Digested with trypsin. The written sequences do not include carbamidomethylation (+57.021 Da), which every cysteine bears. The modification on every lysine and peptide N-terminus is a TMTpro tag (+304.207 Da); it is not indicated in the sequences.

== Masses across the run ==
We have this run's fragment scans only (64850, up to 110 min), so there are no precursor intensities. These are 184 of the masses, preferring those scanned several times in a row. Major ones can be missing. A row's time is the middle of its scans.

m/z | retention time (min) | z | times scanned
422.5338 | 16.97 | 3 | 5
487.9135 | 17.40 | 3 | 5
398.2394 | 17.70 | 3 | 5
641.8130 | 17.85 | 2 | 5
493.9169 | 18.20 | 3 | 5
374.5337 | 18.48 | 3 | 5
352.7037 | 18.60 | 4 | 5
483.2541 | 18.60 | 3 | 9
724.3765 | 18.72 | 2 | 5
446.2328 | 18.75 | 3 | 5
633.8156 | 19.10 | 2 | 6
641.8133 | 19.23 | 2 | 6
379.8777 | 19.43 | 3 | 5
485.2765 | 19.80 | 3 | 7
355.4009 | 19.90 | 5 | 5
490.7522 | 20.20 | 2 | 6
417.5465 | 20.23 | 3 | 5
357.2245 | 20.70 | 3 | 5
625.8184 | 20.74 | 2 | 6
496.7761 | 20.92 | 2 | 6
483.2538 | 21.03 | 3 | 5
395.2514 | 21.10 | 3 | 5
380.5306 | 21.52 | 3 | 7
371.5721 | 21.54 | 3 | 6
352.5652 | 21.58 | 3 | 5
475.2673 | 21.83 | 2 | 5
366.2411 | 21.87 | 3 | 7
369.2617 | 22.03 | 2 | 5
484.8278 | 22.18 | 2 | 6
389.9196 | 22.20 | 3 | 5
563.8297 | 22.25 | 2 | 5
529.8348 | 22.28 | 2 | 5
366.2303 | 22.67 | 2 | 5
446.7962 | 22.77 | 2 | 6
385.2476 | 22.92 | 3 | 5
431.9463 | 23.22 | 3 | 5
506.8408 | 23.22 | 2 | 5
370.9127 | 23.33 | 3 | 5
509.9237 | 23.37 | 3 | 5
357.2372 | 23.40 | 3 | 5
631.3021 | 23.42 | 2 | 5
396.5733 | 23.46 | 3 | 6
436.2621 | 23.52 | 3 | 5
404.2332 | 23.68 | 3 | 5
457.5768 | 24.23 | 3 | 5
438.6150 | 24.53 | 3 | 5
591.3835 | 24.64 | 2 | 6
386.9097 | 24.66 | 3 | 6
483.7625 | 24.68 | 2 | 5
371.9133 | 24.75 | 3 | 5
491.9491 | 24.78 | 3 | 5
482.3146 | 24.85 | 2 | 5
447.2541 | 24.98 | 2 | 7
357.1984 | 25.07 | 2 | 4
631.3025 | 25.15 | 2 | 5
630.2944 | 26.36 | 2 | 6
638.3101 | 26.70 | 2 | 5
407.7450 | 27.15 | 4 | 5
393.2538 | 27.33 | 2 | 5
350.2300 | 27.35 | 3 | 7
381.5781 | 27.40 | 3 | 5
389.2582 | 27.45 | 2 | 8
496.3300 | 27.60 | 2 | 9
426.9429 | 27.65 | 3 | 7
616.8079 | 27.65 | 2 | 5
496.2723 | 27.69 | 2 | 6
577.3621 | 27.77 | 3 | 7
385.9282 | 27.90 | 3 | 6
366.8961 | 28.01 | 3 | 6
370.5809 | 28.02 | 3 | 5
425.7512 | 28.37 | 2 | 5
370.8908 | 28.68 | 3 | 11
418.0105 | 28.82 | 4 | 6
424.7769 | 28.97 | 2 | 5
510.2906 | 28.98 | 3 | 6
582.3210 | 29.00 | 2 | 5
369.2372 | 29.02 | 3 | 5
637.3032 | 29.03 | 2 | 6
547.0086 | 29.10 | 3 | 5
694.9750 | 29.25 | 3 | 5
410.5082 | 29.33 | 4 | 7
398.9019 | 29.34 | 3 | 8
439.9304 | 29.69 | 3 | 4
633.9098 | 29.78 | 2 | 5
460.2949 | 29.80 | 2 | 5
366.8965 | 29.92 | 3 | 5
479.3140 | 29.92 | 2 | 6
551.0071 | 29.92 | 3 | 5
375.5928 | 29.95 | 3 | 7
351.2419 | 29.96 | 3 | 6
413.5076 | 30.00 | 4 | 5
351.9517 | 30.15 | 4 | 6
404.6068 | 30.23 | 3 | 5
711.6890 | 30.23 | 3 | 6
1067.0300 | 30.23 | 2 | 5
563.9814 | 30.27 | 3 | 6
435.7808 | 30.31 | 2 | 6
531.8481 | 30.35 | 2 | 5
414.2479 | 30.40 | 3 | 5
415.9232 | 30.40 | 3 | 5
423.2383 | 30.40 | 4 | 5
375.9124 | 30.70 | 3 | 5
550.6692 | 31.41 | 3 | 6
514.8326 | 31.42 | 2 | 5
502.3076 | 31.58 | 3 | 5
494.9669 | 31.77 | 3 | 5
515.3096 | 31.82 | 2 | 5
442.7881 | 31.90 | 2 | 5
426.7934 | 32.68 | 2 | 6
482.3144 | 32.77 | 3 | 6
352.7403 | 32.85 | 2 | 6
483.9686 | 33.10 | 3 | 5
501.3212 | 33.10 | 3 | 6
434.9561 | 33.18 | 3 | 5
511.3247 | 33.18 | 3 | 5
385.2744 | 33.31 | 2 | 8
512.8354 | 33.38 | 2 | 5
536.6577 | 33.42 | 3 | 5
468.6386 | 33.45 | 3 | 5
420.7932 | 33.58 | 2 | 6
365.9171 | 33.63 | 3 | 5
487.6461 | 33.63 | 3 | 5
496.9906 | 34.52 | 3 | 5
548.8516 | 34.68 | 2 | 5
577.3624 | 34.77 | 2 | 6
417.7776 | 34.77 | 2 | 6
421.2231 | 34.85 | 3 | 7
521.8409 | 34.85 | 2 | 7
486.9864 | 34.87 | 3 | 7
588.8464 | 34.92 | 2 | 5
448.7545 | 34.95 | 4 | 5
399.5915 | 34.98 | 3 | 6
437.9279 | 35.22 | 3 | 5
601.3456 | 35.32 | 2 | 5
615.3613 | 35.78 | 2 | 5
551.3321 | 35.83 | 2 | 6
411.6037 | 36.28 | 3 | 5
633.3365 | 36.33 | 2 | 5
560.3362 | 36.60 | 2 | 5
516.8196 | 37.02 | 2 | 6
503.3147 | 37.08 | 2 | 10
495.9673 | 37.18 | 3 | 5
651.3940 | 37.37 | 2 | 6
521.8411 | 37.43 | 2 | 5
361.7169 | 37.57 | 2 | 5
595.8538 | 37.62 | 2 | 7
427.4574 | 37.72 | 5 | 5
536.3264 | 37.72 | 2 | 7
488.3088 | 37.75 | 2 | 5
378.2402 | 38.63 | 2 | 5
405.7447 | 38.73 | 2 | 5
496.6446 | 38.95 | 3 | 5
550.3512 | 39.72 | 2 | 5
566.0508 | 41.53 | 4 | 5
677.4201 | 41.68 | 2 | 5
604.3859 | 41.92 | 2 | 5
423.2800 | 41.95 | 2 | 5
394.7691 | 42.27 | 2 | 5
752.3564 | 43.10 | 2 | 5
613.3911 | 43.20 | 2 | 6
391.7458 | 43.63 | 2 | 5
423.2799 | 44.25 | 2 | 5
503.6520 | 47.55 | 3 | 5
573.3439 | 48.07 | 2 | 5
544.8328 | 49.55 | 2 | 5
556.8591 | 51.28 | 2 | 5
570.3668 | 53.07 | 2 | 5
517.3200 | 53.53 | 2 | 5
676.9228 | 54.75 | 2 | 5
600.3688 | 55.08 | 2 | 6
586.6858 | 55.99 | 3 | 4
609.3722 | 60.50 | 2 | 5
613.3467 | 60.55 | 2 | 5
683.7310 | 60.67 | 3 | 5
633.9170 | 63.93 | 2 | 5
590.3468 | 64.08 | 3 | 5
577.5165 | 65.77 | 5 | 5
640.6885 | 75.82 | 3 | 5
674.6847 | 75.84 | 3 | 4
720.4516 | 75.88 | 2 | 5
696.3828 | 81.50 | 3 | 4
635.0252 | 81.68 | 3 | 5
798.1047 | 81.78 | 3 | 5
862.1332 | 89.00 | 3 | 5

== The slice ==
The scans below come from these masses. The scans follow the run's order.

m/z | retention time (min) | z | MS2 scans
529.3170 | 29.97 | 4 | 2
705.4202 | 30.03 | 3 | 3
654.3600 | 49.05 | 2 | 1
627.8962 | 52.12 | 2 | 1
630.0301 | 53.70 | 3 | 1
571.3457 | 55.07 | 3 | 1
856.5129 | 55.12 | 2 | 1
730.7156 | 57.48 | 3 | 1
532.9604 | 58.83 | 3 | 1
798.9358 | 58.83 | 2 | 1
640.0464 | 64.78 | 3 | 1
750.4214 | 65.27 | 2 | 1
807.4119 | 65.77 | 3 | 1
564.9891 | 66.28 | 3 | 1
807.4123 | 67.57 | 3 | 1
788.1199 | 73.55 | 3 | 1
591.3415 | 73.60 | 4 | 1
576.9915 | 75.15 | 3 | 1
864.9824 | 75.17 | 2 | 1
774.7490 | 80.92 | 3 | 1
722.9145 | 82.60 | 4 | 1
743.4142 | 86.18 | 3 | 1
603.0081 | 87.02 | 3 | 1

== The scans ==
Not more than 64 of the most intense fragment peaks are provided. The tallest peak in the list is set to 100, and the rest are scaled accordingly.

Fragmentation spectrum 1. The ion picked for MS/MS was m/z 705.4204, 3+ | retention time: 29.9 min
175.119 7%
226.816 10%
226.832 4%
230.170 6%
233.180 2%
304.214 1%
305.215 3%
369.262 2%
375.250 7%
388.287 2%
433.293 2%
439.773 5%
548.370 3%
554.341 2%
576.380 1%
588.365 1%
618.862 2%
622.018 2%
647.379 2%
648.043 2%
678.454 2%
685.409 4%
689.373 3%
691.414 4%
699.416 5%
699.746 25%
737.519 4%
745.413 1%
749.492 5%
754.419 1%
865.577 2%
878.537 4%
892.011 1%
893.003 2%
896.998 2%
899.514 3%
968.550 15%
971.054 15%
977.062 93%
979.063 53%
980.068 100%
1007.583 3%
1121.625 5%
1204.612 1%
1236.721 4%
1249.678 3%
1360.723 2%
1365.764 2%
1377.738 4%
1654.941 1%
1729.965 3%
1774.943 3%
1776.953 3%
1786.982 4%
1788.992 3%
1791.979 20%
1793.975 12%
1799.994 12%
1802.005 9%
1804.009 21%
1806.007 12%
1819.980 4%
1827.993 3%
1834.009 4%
Assignment: KQQNEEAAKR (0.99)
Ion assignments: 175.12 y(1); 304.21 y(2)++; 305.22 whole tag; 369.26 b(1)++; 375.25 y(4)++; 433.29 b(2)++; 439.77 y(5)++; 554.34 b(4)++; 618.86 b(5)++; 678.45 y(3); 689.37 y(9)++; 699.42 parent-H2O+++; 699.75 parent-NH3+++; 737.52 b(1); 745.41 b(8)-H2O++; 749.49 y(4); 754.42 b(8)++; 865.58 b(2); 878.54 y(5); 1007.58 y(6); 1121.63 y(7); 1236.72 b(5); 1249.68 y(8); 1360.72 y(9)-NH3; 1365.76 b(6); 1377.74 y(9)

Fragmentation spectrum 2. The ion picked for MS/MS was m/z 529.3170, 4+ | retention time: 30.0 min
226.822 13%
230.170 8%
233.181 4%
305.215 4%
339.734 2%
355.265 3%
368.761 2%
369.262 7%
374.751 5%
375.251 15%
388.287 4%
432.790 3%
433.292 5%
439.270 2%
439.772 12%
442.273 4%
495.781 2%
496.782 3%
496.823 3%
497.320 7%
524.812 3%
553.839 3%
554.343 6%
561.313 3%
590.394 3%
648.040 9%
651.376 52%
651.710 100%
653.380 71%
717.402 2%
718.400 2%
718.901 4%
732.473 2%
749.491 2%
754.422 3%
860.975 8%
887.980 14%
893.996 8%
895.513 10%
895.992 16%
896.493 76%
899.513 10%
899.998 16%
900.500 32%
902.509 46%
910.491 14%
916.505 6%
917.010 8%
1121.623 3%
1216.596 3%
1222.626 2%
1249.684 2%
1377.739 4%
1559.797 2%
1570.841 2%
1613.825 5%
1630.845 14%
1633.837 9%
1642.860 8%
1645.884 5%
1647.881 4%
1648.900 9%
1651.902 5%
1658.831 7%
The same neutral mass as scan 1, at another charge and at about the same time. Recurring here: that scan's b(4)++, b(8)++, y(4), y(4)++, y(5)++, y(7), y(8) and y(9).
Assignment: KQQNEEAAKR (0.90)
Ion assignments: 226.82 y(3)+++; 305.22 whole tag; 339.73 y(3)++; 369.26 b(1)++; 375.25 y(4)++; 433.29 b(2)++; 439.77 y(5)++; 495.78 y(6)-NH3++; 497.32 b(3)++; 524.81 parent-H2O++++; 554.34 b(4)++; 561.31 y(7)++; 590.39 y(2)-NH3; 718.90 b(7)++; 732.47 y(4)-NH3; 749.49 y(4); 754.42 b(8)++; 1121.62 y(7); 1249.68 y(8); 1377.74 y(9)

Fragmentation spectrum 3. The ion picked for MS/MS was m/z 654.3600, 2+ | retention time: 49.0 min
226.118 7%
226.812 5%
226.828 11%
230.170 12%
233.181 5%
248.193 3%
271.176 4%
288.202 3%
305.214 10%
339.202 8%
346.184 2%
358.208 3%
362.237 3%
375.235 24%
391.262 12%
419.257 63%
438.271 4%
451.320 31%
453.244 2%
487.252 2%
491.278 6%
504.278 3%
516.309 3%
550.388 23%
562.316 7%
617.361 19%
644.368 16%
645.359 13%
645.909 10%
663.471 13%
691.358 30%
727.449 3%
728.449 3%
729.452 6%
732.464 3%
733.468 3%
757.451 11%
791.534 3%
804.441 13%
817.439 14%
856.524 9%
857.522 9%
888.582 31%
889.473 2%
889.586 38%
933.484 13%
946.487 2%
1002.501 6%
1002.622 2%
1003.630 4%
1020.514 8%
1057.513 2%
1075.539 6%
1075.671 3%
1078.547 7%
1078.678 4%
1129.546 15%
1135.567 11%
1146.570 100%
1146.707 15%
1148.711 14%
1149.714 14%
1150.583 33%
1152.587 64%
Assignment: GEAEIESIR (0.99)
Ion assignments: 271.18 y(2)-NH3; 288.20 y(2); 305.21 whole tag; 358.21 y(3)-NH3; 362.24 b(1); 375.24 y(3); 487.25 y(4)-NH3; 491.28 b(2); 504.28 y(4); 562.32 b(3); 617.36 y(5); 645.36 parent-H2O++; 691.36 b(4); 804.44 b(5); 817.44 y(7); 933.48 b(6); 946.49 y(8); 1002.50 b(7)-H2O; 1020.51 b(7)

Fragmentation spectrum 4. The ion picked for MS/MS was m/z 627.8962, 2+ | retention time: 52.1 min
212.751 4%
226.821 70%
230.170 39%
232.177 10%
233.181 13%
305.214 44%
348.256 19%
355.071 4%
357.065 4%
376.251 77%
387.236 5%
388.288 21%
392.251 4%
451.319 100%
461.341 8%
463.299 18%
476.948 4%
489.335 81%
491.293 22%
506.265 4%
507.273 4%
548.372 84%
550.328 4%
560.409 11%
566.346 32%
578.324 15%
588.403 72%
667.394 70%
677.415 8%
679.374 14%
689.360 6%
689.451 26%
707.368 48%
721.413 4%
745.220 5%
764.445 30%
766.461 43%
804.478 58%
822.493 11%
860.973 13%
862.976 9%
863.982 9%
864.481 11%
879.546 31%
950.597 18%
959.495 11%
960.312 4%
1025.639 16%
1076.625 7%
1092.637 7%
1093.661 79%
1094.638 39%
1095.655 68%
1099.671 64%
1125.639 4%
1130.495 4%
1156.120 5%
Assignment: not identified

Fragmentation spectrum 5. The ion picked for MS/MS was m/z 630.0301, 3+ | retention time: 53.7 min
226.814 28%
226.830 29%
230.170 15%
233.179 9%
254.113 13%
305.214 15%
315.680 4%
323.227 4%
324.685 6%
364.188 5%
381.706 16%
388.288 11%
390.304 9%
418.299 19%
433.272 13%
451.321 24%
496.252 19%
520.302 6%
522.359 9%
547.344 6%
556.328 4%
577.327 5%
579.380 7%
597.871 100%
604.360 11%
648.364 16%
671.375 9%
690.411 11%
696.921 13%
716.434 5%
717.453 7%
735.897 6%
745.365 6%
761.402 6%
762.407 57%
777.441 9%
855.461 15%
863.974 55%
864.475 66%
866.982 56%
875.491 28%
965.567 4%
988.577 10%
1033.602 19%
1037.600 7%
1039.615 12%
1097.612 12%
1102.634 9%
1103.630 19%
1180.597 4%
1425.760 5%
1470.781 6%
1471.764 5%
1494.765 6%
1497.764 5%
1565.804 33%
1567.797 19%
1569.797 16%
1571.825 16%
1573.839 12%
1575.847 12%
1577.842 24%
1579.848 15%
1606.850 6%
Assignment: LEGINKEYGTR (0.65)
Ion assignments: 305.21 whole tag; 390.30 a(1); 418.30 b(1); 496.25 y(4); 520.30 y(6)-H2O++; 547.34 b(2); 604.36 b(3); 671.38 y(9)++; 696.92 b(7)++; 717.45 b(4); 735.90 y(10)++; 1470.78 y(10)

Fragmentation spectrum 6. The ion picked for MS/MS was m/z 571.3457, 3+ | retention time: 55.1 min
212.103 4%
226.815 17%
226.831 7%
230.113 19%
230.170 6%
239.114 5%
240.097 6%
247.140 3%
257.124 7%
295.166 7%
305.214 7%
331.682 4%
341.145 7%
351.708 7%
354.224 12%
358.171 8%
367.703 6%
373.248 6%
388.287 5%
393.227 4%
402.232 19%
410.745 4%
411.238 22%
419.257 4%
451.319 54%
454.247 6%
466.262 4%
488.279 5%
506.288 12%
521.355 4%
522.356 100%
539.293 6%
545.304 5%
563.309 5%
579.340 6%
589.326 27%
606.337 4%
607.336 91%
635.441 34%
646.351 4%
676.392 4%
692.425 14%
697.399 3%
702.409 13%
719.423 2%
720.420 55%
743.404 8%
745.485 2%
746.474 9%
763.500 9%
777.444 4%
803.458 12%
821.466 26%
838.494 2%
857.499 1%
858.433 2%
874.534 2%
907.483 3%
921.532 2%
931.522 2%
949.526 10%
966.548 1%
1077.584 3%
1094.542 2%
Assignment: GGSTITQQLAK (0.99)
Ion assignments: 212.10 internal TQ-H2O; 230.11 internal TQ; 257.12 internal QQ; 305.21 whole tag; 358.17 internal TQQ; 419.26 b(2); 451.32 y(1); 488.28 b(3)-H2O; 506.29 b(3); 522.36 y(2); 579.34 a(4); 589.33 b(4)-H2O; 607.34 b(4); 635.44 y(3); 692.43 a(5); 702.41 b(5)-H2O; 720.42 b(5); 745.49 y(4)-H2O; 746.47 y(4)-NH3; 763.50 y(4); 803.46 b(6)-H2O; 821.47 b(6); 874.53 y(5)-NH3; 921.53 a(7); 931.52 b(7)-H2O; 949.53 b(7); 1077.58 b(8)

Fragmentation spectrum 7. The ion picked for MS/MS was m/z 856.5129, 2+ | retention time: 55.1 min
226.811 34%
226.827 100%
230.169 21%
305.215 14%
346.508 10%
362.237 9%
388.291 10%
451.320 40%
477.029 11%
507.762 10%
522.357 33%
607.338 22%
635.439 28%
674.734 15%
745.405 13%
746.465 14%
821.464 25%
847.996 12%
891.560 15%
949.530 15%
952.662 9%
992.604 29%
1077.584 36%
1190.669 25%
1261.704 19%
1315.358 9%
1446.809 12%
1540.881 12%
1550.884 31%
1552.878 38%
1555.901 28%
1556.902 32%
The same neutral mass as scan 6, in a different charge state and at about the same time. Shared peaks include scan 6's b(4), b(6), b(7), b(8), y(1), y(2) and y(3).
Assignment: GGSTITQQLAK (0.99)
Ion assignments: 305.22 whole tag; 362.24 b(1); 451.32 y(1); 522.36 y(2); 607.34 b(4); 635.44 y(3); 746.47 y(4)-NH3; 821.46 b(6); 848.00 parent-NH3++; 891.56 y(5); 949.53 b(7); 992.60 y(6); 1077.58 b(8); 1190.67 b(9); 1261.70 b(10)

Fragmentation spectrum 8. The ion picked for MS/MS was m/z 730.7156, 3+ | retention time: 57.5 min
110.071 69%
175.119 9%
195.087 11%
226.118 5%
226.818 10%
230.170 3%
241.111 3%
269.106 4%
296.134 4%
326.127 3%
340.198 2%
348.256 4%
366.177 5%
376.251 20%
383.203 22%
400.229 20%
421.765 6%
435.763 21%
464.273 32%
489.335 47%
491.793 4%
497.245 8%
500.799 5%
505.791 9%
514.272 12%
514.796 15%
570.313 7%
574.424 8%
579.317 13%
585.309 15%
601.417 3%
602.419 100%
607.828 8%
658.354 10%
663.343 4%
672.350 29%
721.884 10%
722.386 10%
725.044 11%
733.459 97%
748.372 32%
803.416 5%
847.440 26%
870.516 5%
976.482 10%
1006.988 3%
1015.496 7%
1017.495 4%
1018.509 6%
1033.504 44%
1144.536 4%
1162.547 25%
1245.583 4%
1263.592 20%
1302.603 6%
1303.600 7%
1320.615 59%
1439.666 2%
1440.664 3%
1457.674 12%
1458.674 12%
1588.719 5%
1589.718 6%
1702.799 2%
Assignment: ALLMHGTEGEVYANPQR (0.99)
Ion assignments: 110.07 imm(H); 175.12 y(1); 195.09 internal HG; 226.12 internal PQ; 241.11 internal MH-CO; 269.11 internal MH; 296.13 internal HGT; 326.13 internal MHG; 348.26 a(1); 366.18 y(6)-NH3++; 376.25 b(1); 383.20 y(3)-NH3; 400.23 y(3); 435.76 b(5)++; 464.27 b(6)++; 489.34 b(2); 497.25 y(4)-NH3; 505.79 b(7)-H2O++; 514.27 y(4); 514.80 b(7)++; 570.31 b(8)-H2O++; 574.42 a(3); 579.32 b(8)++; 585.31 y(5); 602.42 b(3); 607.83 b(9)++; 663.34 b(10)-H2O++; 672.35 b(10)++; 721.88 b(11)++; 722.39 b(11)++ 13C; 725.04 parent-NH3+++; 733.46 b(4); 748.37 y(6); 803.42 b(12)++; 847.44 y(7); 870.52 b(5); 976.48 y(8); 1015.50 y(9)-H2O; 1033.50 y(9); 1144.54 y(10)-H2O; 1162.55 y(10); 1245.58 y(11)-H2O; 1263.59 y(11); 1302.60 y(12)-H2O; 1303.60 y(12)-NH3; 1320.62 y(12); 1439.67 y(13)-H2O; 1440.66 y(13)-H2O 13C; 1457.67 y(13); 1458.67 y(13) 13C; 1588.72 y(14); 1589.72 y(14) 13C

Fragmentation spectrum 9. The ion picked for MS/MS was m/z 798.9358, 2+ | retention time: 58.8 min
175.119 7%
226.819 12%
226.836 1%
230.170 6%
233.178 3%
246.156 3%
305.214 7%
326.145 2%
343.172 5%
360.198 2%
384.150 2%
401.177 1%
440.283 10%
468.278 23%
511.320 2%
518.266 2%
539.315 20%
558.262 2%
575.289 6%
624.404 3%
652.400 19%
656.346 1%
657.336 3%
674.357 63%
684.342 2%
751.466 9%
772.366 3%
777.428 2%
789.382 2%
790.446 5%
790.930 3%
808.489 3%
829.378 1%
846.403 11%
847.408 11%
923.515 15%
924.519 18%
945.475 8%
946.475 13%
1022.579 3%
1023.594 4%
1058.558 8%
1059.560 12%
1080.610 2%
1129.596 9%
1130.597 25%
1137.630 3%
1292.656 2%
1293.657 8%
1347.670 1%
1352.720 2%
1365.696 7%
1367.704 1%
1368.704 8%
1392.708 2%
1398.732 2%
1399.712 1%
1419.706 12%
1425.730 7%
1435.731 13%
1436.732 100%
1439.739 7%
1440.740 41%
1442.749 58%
Assignment: YALVGDVGGTNAR (0.99)
Ion assignments: 175.12 y(1); 246.16 y(2); 305.21 whole tag; 343.17 y(3)-NH3; 360.20 y(3); 440.28 a(1); 468.28 b(1); 511.32 a(2); 518.27 y(5); 539.32 b(2); 558.26 y(6)-NH3; 575.29 y(6); 624.40 a(3); 652.40 b(3); 656.35 y(7)-H2O; 657.34 y(7)-NH3; 674.36 y(7); 751.47 b(4); 789.38 y(8); 808.49 b(5); 829.38 y(9)-NH3; 846.40 y(9); 847.41 y(9) 13C; 923.52 b(6); 924.52 b(6) 13C; 945.48 y(10); 1022.58 b(7); 1058.56 y(11); 1129.60 y(12)

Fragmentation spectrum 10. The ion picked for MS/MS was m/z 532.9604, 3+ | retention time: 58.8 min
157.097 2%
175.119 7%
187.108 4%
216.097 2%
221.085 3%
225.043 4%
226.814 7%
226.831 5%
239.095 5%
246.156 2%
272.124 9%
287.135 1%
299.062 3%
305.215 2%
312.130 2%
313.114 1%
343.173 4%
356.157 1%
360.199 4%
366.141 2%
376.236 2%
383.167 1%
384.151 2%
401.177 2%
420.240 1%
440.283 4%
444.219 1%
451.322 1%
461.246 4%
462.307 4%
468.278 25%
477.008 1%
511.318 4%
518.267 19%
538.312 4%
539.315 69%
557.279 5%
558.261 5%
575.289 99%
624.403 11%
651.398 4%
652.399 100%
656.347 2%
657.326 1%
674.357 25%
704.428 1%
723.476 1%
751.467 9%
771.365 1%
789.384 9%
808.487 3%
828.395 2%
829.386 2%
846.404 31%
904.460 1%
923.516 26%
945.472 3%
Same neutral mass as scan 9, at another charge and at about the same time. The peaks in common include scan 9's y(2), y(3), y(5), y(6), y(7), y(8), y(9) and y(10).
Assignment: YALVGDVGGTNAR (0.99)
Ion assignments: 157.10 internal VG; 175.12 y(1); 216.10 internal TN; 246.16 y(2); 272.12 internal VGD; 287.14 internal TNA; 305.22 whole tag; 343.17 y(3)-NH3; 360.20 y(3); 440.28 a(1); 444.22 y(4)-NH3; 461.25 y(4); 468.28 b(1); 511.32 a(2); 518.27 y(5); 539.32 b(2); 557.28 y(6)-H2O; 558.26 y(6)-NH3; 575.29 y(6); 624.40 a(3); 652.40 b(3); 656.35 y(7)-H2O; 657.33 y(7)-NH3; 674.36 y(7); 723.48 a(4); 751.47 b(4); 789.38 y(8); 808.49 b(5); 828.40 y(9)-H2O; 829.39 y(9)-NH3; 846.40 y(9); 923.52 b(6); 945.47 y(10)

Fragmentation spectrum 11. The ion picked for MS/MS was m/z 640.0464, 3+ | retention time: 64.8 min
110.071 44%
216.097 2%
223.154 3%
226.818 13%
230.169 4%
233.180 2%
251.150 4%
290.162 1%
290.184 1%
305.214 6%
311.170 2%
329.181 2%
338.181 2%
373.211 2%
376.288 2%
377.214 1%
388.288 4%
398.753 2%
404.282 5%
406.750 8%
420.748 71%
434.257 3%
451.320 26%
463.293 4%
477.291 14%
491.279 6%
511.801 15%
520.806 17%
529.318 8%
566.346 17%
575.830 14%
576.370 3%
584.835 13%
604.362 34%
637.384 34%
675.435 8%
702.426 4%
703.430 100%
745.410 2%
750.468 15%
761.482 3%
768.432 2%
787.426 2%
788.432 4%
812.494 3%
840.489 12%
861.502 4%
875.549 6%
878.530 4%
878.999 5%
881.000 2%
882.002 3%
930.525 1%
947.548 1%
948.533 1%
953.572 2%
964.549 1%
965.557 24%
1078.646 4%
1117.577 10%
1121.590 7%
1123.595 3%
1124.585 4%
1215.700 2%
Assignment: EGLVHISQIADK (0.99)
Ion assignments: 110.07 imm(H); 216.10 internal SQ; 223.15 internal HI-CO; 251.15 internal HI; 305.21 whole tag; 311.17 internal ISQ-H2O; 329.18 internal ISQ; 338.18 internal HIS; 420.75 b(5)++; 434.26 b(1); 451.32 y(1); 477.29 b(6)++; 491.28 b(2); 511.80 b(7)-H2O++; 520.81 b(7)++; 566.35 y(2); 575.83 b(8)-H2O++; 576.37 a(3); 584.84 b(8)++; 604.36 b(3); 637.38 y(3); 675.44 a(4); 703.43 b(4); 750.47 y(4); 812.49 a(5); 840.49 b(5); 861.50 y(5)-NH3; 878.53 y(5); 947.55 y(6)-H2O; 948.53 y(6)-NH3; 953.57 b(6); 965.56 y(6); 1078.65 y(7); 1215.70 y(8)

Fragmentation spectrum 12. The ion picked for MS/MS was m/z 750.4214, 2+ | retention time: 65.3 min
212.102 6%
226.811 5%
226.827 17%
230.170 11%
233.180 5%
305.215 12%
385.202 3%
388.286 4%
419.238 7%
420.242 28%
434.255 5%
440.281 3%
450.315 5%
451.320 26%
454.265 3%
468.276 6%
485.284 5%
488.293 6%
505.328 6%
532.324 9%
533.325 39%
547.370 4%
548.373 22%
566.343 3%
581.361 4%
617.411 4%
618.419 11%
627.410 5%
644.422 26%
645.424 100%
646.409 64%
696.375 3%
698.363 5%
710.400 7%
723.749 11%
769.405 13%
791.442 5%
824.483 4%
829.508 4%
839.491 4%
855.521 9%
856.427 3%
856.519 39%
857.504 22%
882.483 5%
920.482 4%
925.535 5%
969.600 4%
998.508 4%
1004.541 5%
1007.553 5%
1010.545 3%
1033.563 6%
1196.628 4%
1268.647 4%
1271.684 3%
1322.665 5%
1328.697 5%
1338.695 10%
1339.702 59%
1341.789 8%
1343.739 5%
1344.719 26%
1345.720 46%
Assignment: YLELTVQSSR (0.85)
Ion assignments: 305.22 whole tag; 440.28 a(1); 468.28 b(1); 581.36 b(2); 710.40 b(3)

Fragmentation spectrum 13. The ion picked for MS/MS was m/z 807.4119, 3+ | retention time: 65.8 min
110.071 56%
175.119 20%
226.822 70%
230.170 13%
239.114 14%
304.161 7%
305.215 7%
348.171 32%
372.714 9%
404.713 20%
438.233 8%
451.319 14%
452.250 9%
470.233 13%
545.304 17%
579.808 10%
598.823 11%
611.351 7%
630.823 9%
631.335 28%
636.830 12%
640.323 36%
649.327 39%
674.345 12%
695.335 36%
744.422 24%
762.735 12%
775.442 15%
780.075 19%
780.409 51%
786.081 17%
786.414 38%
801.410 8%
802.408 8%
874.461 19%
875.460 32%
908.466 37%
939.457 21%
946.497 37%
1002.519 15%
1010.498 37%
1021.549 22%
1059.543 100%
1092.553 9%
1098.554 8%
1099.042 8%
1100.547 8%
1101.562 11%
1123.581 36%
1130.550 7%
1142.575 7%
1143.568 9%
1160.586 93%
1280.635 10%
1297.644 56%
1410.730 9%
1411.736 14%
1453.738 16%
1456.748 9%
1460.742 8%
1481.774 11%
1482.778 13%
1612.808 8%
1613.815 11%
Assignment: M[+15.9949]NELMALHTGQSLEQIER (0.99)
Ion assignments: 110.07 imm(H); 175.12 y(1); 239.11 internal HT; 304.16 y(2); 305.22 whole tag; 452.25 b(1); 545.30 y(4); 630.82 b(8)++; 631.34 b(3)-CH4SO; 640.32 y(11)-H2O++; 649.33 y(11)++; 674.35 y(5); 695.34 b(3); 744.42 b(4)-CH4SO; 786.08 parent-CH4SO+++; 786.41 parent-CH4SO+++ 13C; 801.41 parent-H2O+++; 874.46 y(7); 875.46 b(5)-CH4SO; 939.46 b(5); 946.50 b(6)-CH4SO; 1002.52 y(8); 1010.50 b(6); 1059.54 y(9); 1123.58 b(7); 1142.58 y(10)-H2O; 1143.57 y(10)-NH3; 1160.59 y(10); 1297.64 y(11); 1410.73 y(12); 1411.74 y(12) 13C; 1481.77 y(13); 1482.78 y(13) 13C; 1612.81 y(14); 1613.82 y(14) 13C

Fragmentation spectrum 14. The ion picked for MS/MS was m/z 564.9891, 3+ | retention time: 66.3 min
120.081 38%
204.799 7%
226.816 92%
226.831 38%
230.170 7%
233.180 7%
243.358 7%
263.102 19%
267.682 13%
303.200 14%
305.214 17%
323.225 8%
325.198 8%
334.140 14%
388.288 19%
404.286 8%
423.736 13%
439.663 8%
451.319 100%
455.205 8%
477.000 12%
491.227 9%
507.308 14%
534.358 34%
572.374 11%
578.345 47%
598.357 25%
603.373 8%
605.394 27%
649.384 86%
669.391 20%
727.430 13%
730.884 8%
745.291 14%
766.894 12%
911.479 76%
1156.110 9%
Assignment: TTAAFDLAM[+15.9949]K (0.99)
Ion assignments: 120.08 imm(F); 263.10 internal FD; 305.21 whole tag; 334.14 internal AFD; 451.32 y(1); 507.31 b(2); 534.36 y(2)-CH4SO; 578.35 b(3); 598.36 y(2); 605.39 y(3)-CH4SO; 649.38 b(4); 669.39 y(3); 911.48 b(6)

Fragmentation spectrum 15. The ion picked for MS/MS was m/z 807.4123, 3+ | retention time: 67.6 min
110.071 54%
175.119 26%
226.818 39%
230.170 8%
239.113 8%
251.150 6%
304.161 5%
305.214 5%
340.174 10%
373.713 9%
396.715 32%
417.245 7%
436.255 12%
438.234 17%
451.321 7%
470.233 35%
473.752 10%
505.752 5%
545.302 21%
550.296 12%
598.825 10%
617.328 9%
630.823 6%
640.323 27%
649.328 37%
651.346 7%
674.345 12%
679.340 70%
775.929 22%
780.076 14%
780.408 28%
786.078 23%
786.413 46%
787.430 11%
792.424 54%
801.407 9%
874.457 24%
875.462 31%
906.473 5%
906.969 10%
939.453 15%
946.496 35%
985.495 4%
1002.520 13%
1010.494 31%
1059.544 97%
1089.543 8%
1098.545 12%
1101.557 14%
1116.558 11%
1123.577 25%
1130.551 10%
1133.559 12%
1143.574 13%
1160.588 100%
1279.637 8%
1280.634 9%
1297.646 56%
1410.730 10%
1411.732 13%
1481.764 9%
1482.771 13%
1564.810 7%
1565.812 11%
The same precursor as scan 13, but 2 min later. A modification may sit on another residue here, which would move the fragments between the two sites. Shared peaks include scan 13's y(7), y(8), y(9), y(10), y(11), y(11)++, y(12) and y(13).
Assignment: MNELM[+15.9949]ALHTGQSLEQIER (0.99)
Ion assignments: 110.07 imm(H); 175.12 y(1); 239.11 internal HT; 251.15 internal LH; 304.16 y(2); 305.21 whole tag; 417.25 y(3); 436.26 b(1); 545.30 y(4); 550.30 b(2); 630.82 b(8)++; 640.32 y(11)-H2O++; 649.33 y(11)++; 651.35 a(3); 674.35 y(5); 679.34 b(3); 786.08 parent-CH4SO+++; 786.41 parent-CH4SO+++ 13C; 787.43 y(6); 792.42 b(4); 801.41 parent-H2O+++; 874.46 y(7); 875.46 b(5)-CH4SO; 939.45 b(5); 946.50 b(6)-CH4SO; 985.50 y(8)-NH3; 1002.52 y(8); 1010.49 b(6); 1059.54 y(9); 1123.58 b(7); 1160.59 y(10); 1279.64 y(11)-H2O; 1280.63 y(11)-H2O 13C; 1297.65 y(11); 1410.73 y(12); 1411.73 y(12) 13C; 1481.76 y(13); 1482.77 b(11)-CH4SO; 1564.81 y(14)-CH4SO; 1565.81 y(14)-CH4SO 13C

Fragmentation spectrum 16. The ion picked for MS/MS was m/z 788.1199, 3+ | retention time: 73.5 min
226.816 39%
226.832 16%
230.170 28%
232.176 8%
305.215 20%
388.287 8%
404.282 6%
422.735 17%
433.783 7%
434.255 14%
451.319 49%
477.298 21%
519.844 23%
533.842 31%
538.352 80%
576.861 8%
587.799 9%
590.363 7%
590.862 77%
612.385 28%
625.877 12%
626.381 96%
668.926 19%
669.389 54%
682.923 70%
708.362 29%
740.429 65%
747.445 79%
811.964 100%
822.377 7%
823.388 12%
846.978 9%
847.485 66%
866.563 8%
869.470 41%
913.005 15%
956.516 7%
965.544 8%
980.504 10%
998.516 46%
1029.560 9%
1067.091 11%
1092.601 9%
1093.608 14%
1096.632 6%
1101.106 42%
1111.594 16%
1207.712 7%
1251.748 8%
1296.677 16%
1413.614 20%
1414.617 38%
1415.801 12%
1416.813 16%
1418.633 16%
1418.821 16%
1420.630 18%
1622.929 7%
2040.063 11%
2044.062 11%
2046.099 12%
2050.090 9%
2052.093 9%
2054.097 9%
Assignment: EKSINALEEAMSK (0.99)
Ion assignments: 305.22 whole tag; 433.78 b(2)++; 434.26 b(1); 451.32 y(1); 477.30 b(3)++; 533.84 b(4)++; 538.35 y(2); 590.86 b(5)++; 626.38 b(6)++; 669.39 y(3); 682.92 b(7)++; 740.43 y(4); 747.45 b(8)++; 811.96 b(9)++; 847.49 b(10)++; 866.56 b(2); 869.47 y(5); 913.01 b(11)++; 956.52 b(12)++; 980.50 y(6)-H2O; 998.52 y(6); 1111.59 y(7); 1251.75 b(6); 1296.68 y(9); 1622.93 b(9)

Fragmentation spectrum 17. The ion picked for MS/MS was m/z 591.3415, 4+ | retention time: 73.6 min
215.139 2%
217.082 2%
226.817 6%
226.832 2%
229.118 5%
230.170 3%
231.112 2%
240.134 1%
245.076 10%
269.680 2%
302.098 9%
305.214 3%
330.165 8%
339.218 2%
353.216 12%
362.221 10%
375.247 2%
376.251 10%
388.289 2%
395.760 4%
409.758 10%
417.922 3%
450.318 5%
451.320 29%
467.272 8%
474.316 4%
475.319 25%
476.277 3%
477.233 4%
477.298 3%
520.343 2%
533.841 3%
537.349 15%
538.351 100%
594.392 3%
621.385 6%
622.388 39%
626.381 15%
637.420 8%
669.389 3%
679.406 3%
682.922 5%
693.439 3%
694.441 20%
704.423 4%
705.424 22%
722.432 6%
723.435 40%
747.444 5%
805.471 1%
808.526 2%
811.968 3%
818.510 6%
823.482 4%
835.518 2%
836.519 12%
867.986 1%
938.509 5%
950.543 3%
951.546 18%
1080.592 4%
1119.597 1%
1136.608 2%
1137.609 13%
The same neutral mass as scan 16, at another charge and at about the same time. Recurring here: scan 16's b(4)++, b(6)++, b(7)++, b(8)++, b(9)++, y(1), y(2) and y(3).
Assignment: EKSINALEEAMSK (0.99)
Ion assignments: 269.68 y(2)++; 305.21 whole tag; 451.32 y(1); 477.30 b(3)++; 520.34 y(2)-H2O; 533.84 b(4)++; 538.35 y(2); 626.38 b(6)++; 669.39 y(3); 682.92 b(7)++; 747.44 b(8)++; 811.97 b(9)++
Probable co-eluting peptide: AVFTLDEGVSK [z=3] - 475.32 b(2); 622.39 b(3); 637.42 y(3); 694.44 y(4); 723.44 b(4); 823.48 y(5); 836.52 b(5); 938.51 y(6); 951.55 b(6); 1080.59 b(7); 1137.61 b(8)

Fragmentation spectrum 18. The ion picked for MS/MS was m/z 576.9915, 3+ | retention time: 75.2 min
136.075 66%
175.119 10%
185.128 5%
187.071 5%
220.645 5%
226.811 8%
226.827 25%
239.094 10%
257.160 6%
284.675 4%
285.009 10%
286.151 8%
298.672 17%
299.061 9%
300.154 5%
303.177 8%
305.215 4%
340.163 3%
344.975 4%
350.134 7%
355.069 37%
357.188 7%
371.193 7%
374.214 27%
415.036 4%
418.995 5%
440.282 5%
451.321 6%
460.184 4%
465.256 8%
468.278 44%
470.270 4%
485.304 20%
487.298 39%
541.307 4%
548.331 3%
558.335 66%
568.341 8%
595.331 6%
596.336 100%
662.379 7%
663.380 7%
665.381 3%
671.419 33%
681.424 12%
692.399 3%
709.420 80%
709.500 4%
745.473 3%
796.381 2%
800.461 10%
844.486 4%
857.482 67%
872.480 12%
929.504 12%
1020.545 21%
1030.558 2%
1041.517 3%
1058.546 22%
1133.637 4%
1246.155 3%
Assignment: YQLYGELALAQR (0.99)
Ion assignments: 136.08 imm(Y); 175.12 y(1); 185.13 internal LA; 187.07 internal GE; 286.15 y(2)-NH3; 300.15 internal GEL; 303.18 y(2); 305.22 whole tag; 350.13 internal YGE; 357.19 y(3)-NH3; 371.19 internal GELA; 374.21 y(3); 440.28 a(1); 468.28 b(1); 470.27 y(4)-NH3; 487.30 y(4); 541.31 y(5)-NH3; 558.34 y(5); 568.34 a(2); 596.34 b(2); 671.42 y(6); 681.42 a(3); 692.40 b(3)-NH3; 709.42 b(3); 800.46 y(7); 844.49 a(4); 857.48 y(8); 872.48 b(4); 929.50 b(5); 1020.55 y(9); 1030.56 a(6); 1041.52 b(6)-NH3; 1058.55 b(6); 1133.64 y(10)

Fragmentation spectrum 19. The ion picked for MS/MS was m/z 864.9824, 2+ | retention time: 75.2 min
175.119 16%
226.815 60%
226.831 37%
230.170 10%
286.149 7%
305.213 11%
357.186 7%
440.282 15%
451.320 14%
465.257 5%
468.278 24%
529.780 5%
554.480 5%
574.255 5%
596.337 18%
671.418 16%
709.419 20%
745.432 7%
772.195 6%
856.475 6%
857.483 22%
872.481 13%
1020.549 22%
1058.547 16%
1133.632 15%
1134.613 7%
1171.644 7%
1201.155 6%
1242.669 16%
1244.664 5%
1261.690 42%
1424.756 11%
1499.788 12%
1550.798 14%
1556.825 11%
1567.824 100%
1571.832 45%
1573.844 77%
Same neutral mass as scan 18, in a different charge state and at about the same time. The peaks in common include that scan's b(3), b(4), b(6), y(1), y(6), y(8), y(9) and y(10).
Assignment: YQLYGELALAQR (0.99)
Ion assignments: 175.12 y(1); 286.15 y(2)-NH3; 305.21 whole tag; 357.19 y(3)-NH3; 440.28 a(1); 468.28 b(1); 596.34 b(2); 671.42 y(6); 709.42 b(3); 856.48 parent-NH3++; 857.48 y(8); 872.48 b(4); 1020.55 y(9); 1058.55 b(6); 1133.63 y(10); 1242.67 b(8); 1244.66 y(11)-NH3; 1261.69 y(11)

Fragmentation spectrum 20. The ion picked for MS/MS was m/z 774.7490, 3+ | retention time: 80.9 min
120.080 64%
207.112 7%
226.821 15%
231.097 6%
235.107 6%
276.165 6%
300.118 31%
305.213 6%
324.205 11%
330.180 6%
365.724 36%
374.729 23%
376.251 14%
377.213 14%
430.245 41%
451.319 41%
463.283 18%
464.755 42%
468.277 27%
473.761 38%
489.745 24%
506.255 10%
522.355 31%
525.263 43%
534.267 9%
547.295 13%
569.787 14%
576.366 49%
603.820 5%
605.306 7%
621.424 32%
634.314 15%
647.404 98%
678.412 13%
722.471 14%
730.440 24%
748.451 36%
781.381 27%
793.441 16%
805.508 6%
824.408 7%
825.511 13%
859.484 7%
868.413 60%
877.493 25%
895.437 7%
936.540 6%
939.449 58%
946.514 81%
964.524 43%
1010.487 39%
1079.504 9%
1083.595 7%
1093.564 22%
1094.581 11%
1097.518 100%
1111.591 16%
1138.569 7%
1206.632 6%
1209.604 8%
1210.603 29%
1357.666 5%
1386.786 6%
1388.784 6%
Assignment: FEDQATAAAMLM[+15.9949]TGIK (0.55); or FEDQATAAAM[+15.9949]LMTGIK (0.30)
Ion assignments for the first candidate: 120.08 imm(F); 305.21 whole tag; 451.32 y(1); 621.42 y(3); 722.47 y(4); 805.51 y(5)-CH4SO; 824.41 b(4); 895.44 b(5); 1138.57 b(8); 1209.60 b(9)
Probable co-eluting peptide: ASLATESFISAASFQETTR [z=3] - 276.17 y(2); 377.21 y(3); 463.28 b(2); 506.26 y(4); 576.37 b(3); 634.31 y(5); 647.40 b(4); 748.45 b(5); 781.38 y(6); 868.41 y(7); 877.49 b(6); 939.45 y(8); 964.52 b(7); 1010.49 y(9); 1097.52 y(10); 1111.59 b(8); 1210.60 y(11); 1357.67 y(12)

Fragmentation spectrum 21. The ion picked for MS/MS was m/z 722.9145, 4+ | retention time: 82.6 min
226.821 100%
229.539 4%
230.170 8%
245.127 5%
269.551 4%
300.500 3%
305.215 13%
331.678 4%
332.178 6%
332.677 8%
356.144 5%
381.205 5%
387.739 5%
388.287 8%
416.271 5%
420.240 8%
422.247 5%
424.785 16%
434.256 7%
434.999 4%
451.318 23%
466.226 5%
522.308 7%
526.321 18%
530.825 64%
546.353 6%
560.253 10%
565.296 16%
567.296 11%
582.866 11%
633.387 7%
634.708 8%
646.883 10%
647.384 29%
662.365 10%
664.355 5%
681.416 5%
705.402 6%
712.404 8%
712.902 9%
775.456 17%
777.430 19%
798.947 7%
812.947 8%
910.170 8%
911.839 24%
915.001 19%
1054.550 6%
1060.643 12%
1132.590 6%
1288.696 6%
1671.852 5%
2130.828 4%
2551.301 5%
Assignment: DLELPDFKFDPDQIKR (0.80)
Ion assignments: 305.22 whole tag; 416.27 y(4)-NH3++; 420.24 b(1); 424.79 y(4)++; 522.31 y(6)-NH3++; 530.83 y(6)++; 634.71 y(10)+++; 662.37 b(3); 705.40 y(12)+++; 775.46 b(4); 915.00 b(10)++; 1054.55 internal PDFKFD; 1060.64 y(6)

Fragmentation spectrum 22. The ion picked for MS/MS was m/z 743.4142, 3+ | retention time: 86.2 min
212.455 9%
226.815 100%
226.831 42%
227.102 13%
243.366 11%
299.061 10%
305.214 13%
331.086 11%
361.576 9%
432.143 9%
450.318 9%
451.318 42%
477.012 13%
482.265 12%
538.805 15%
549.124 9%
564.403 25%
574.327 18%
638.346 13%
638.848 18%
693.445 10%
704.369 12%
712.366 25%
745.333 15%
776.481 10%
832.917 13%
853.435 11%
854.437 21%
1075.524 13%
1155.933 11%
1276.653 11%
Assignment: RMEELLAEMQELK (0.99)
Ion assignments: 305.21 whole tag; 451.32 y(1); 482.27 b(5)++; 538.81 b(6)++; 564.40 y(2); 574.33 b(7)++; 638.85 b(8)++; 693.45 y(3); 704.37 b(9)++; 832.92 b(11)++

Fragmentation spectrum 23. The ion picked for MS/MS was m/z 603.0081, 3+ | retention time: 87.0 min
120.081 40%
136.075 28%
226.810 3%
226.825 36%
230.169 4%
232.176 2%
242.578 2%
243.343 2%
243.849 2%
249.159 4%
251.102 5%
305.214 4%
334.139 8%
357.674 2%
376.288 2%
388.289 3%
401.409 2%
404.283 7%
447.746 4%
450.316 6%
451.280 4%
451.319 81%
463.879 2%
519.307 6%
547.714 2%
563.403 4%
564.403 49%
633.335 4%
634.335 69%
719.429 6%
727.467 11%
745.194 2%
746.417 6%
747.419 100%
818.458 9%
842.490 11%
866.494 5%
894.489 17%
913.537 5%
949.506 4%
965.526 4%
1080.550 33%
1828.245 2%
Assignment: VDDLFADYIK (0.99)
Ion assignments: 120.08 imm(F); 136.08 imm(Y); 305.21 whole tag; 334.14 internal FAD; 376.29 a(1); 404.28 b(1); 451.32 y(1); 519.31 b(2); 564.40 y(2); 634.34 b(3); 719.43 a(4); 727.47 y(3); 747.42 b(4); 842.49 y(4); 866.49 a(5); 894.49 b(5); 913.54 y(5); 965.53 b(6); 1080.55 b(7)

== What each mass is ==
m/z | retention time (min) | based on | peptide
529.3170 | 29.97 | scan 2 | KQQNEEAAKR
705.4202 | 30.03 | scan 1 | KQQNEEAAKR
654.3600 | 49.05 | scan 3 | GEAEIESIR
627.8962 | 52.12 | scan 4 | unknown
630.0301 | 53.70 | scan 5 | LEGINKEYGTR (uncertain)
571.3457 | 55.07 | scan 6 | GGSTITQQLAK
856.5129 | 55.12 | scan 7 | GGSTITQQLAK
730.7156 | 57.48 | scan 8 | ALLMHGTEGEVYANPQR
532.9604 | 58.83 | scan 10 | YALVGDVGGTNAR
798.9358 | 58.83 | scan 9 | YALVGDVGGTNAR
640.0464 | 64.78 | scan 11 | EGLVHISQIADK
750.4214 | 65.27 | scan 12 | YLELTVQSSR
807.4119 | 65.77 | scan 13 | M[+15.9949]NELMALHTGQSLEQIER
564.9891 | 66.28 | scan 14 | TTAAFDLAM[+15.9949]K
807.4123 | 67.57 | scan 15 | MNELM[+15.9949]ALHTGQSLEQIER
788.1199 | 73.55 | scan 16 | EKSINALEEAMSK
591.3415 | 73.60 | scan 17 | EKSINALEEAMSK
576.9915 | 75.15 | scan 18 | YQLYGELALAQR
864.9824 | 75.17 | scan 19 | YQLYGELALAQR
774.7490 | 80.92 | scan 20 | FEDQATAAAMLM[+15.9949]TGIK (site uncertain)
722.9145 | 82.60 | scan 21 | DLELPDFKFDPDQIKR (uncertain)
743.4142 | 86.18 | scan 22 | RMEELLAEMQELK
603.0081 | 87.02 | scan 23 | VDDLFADYIK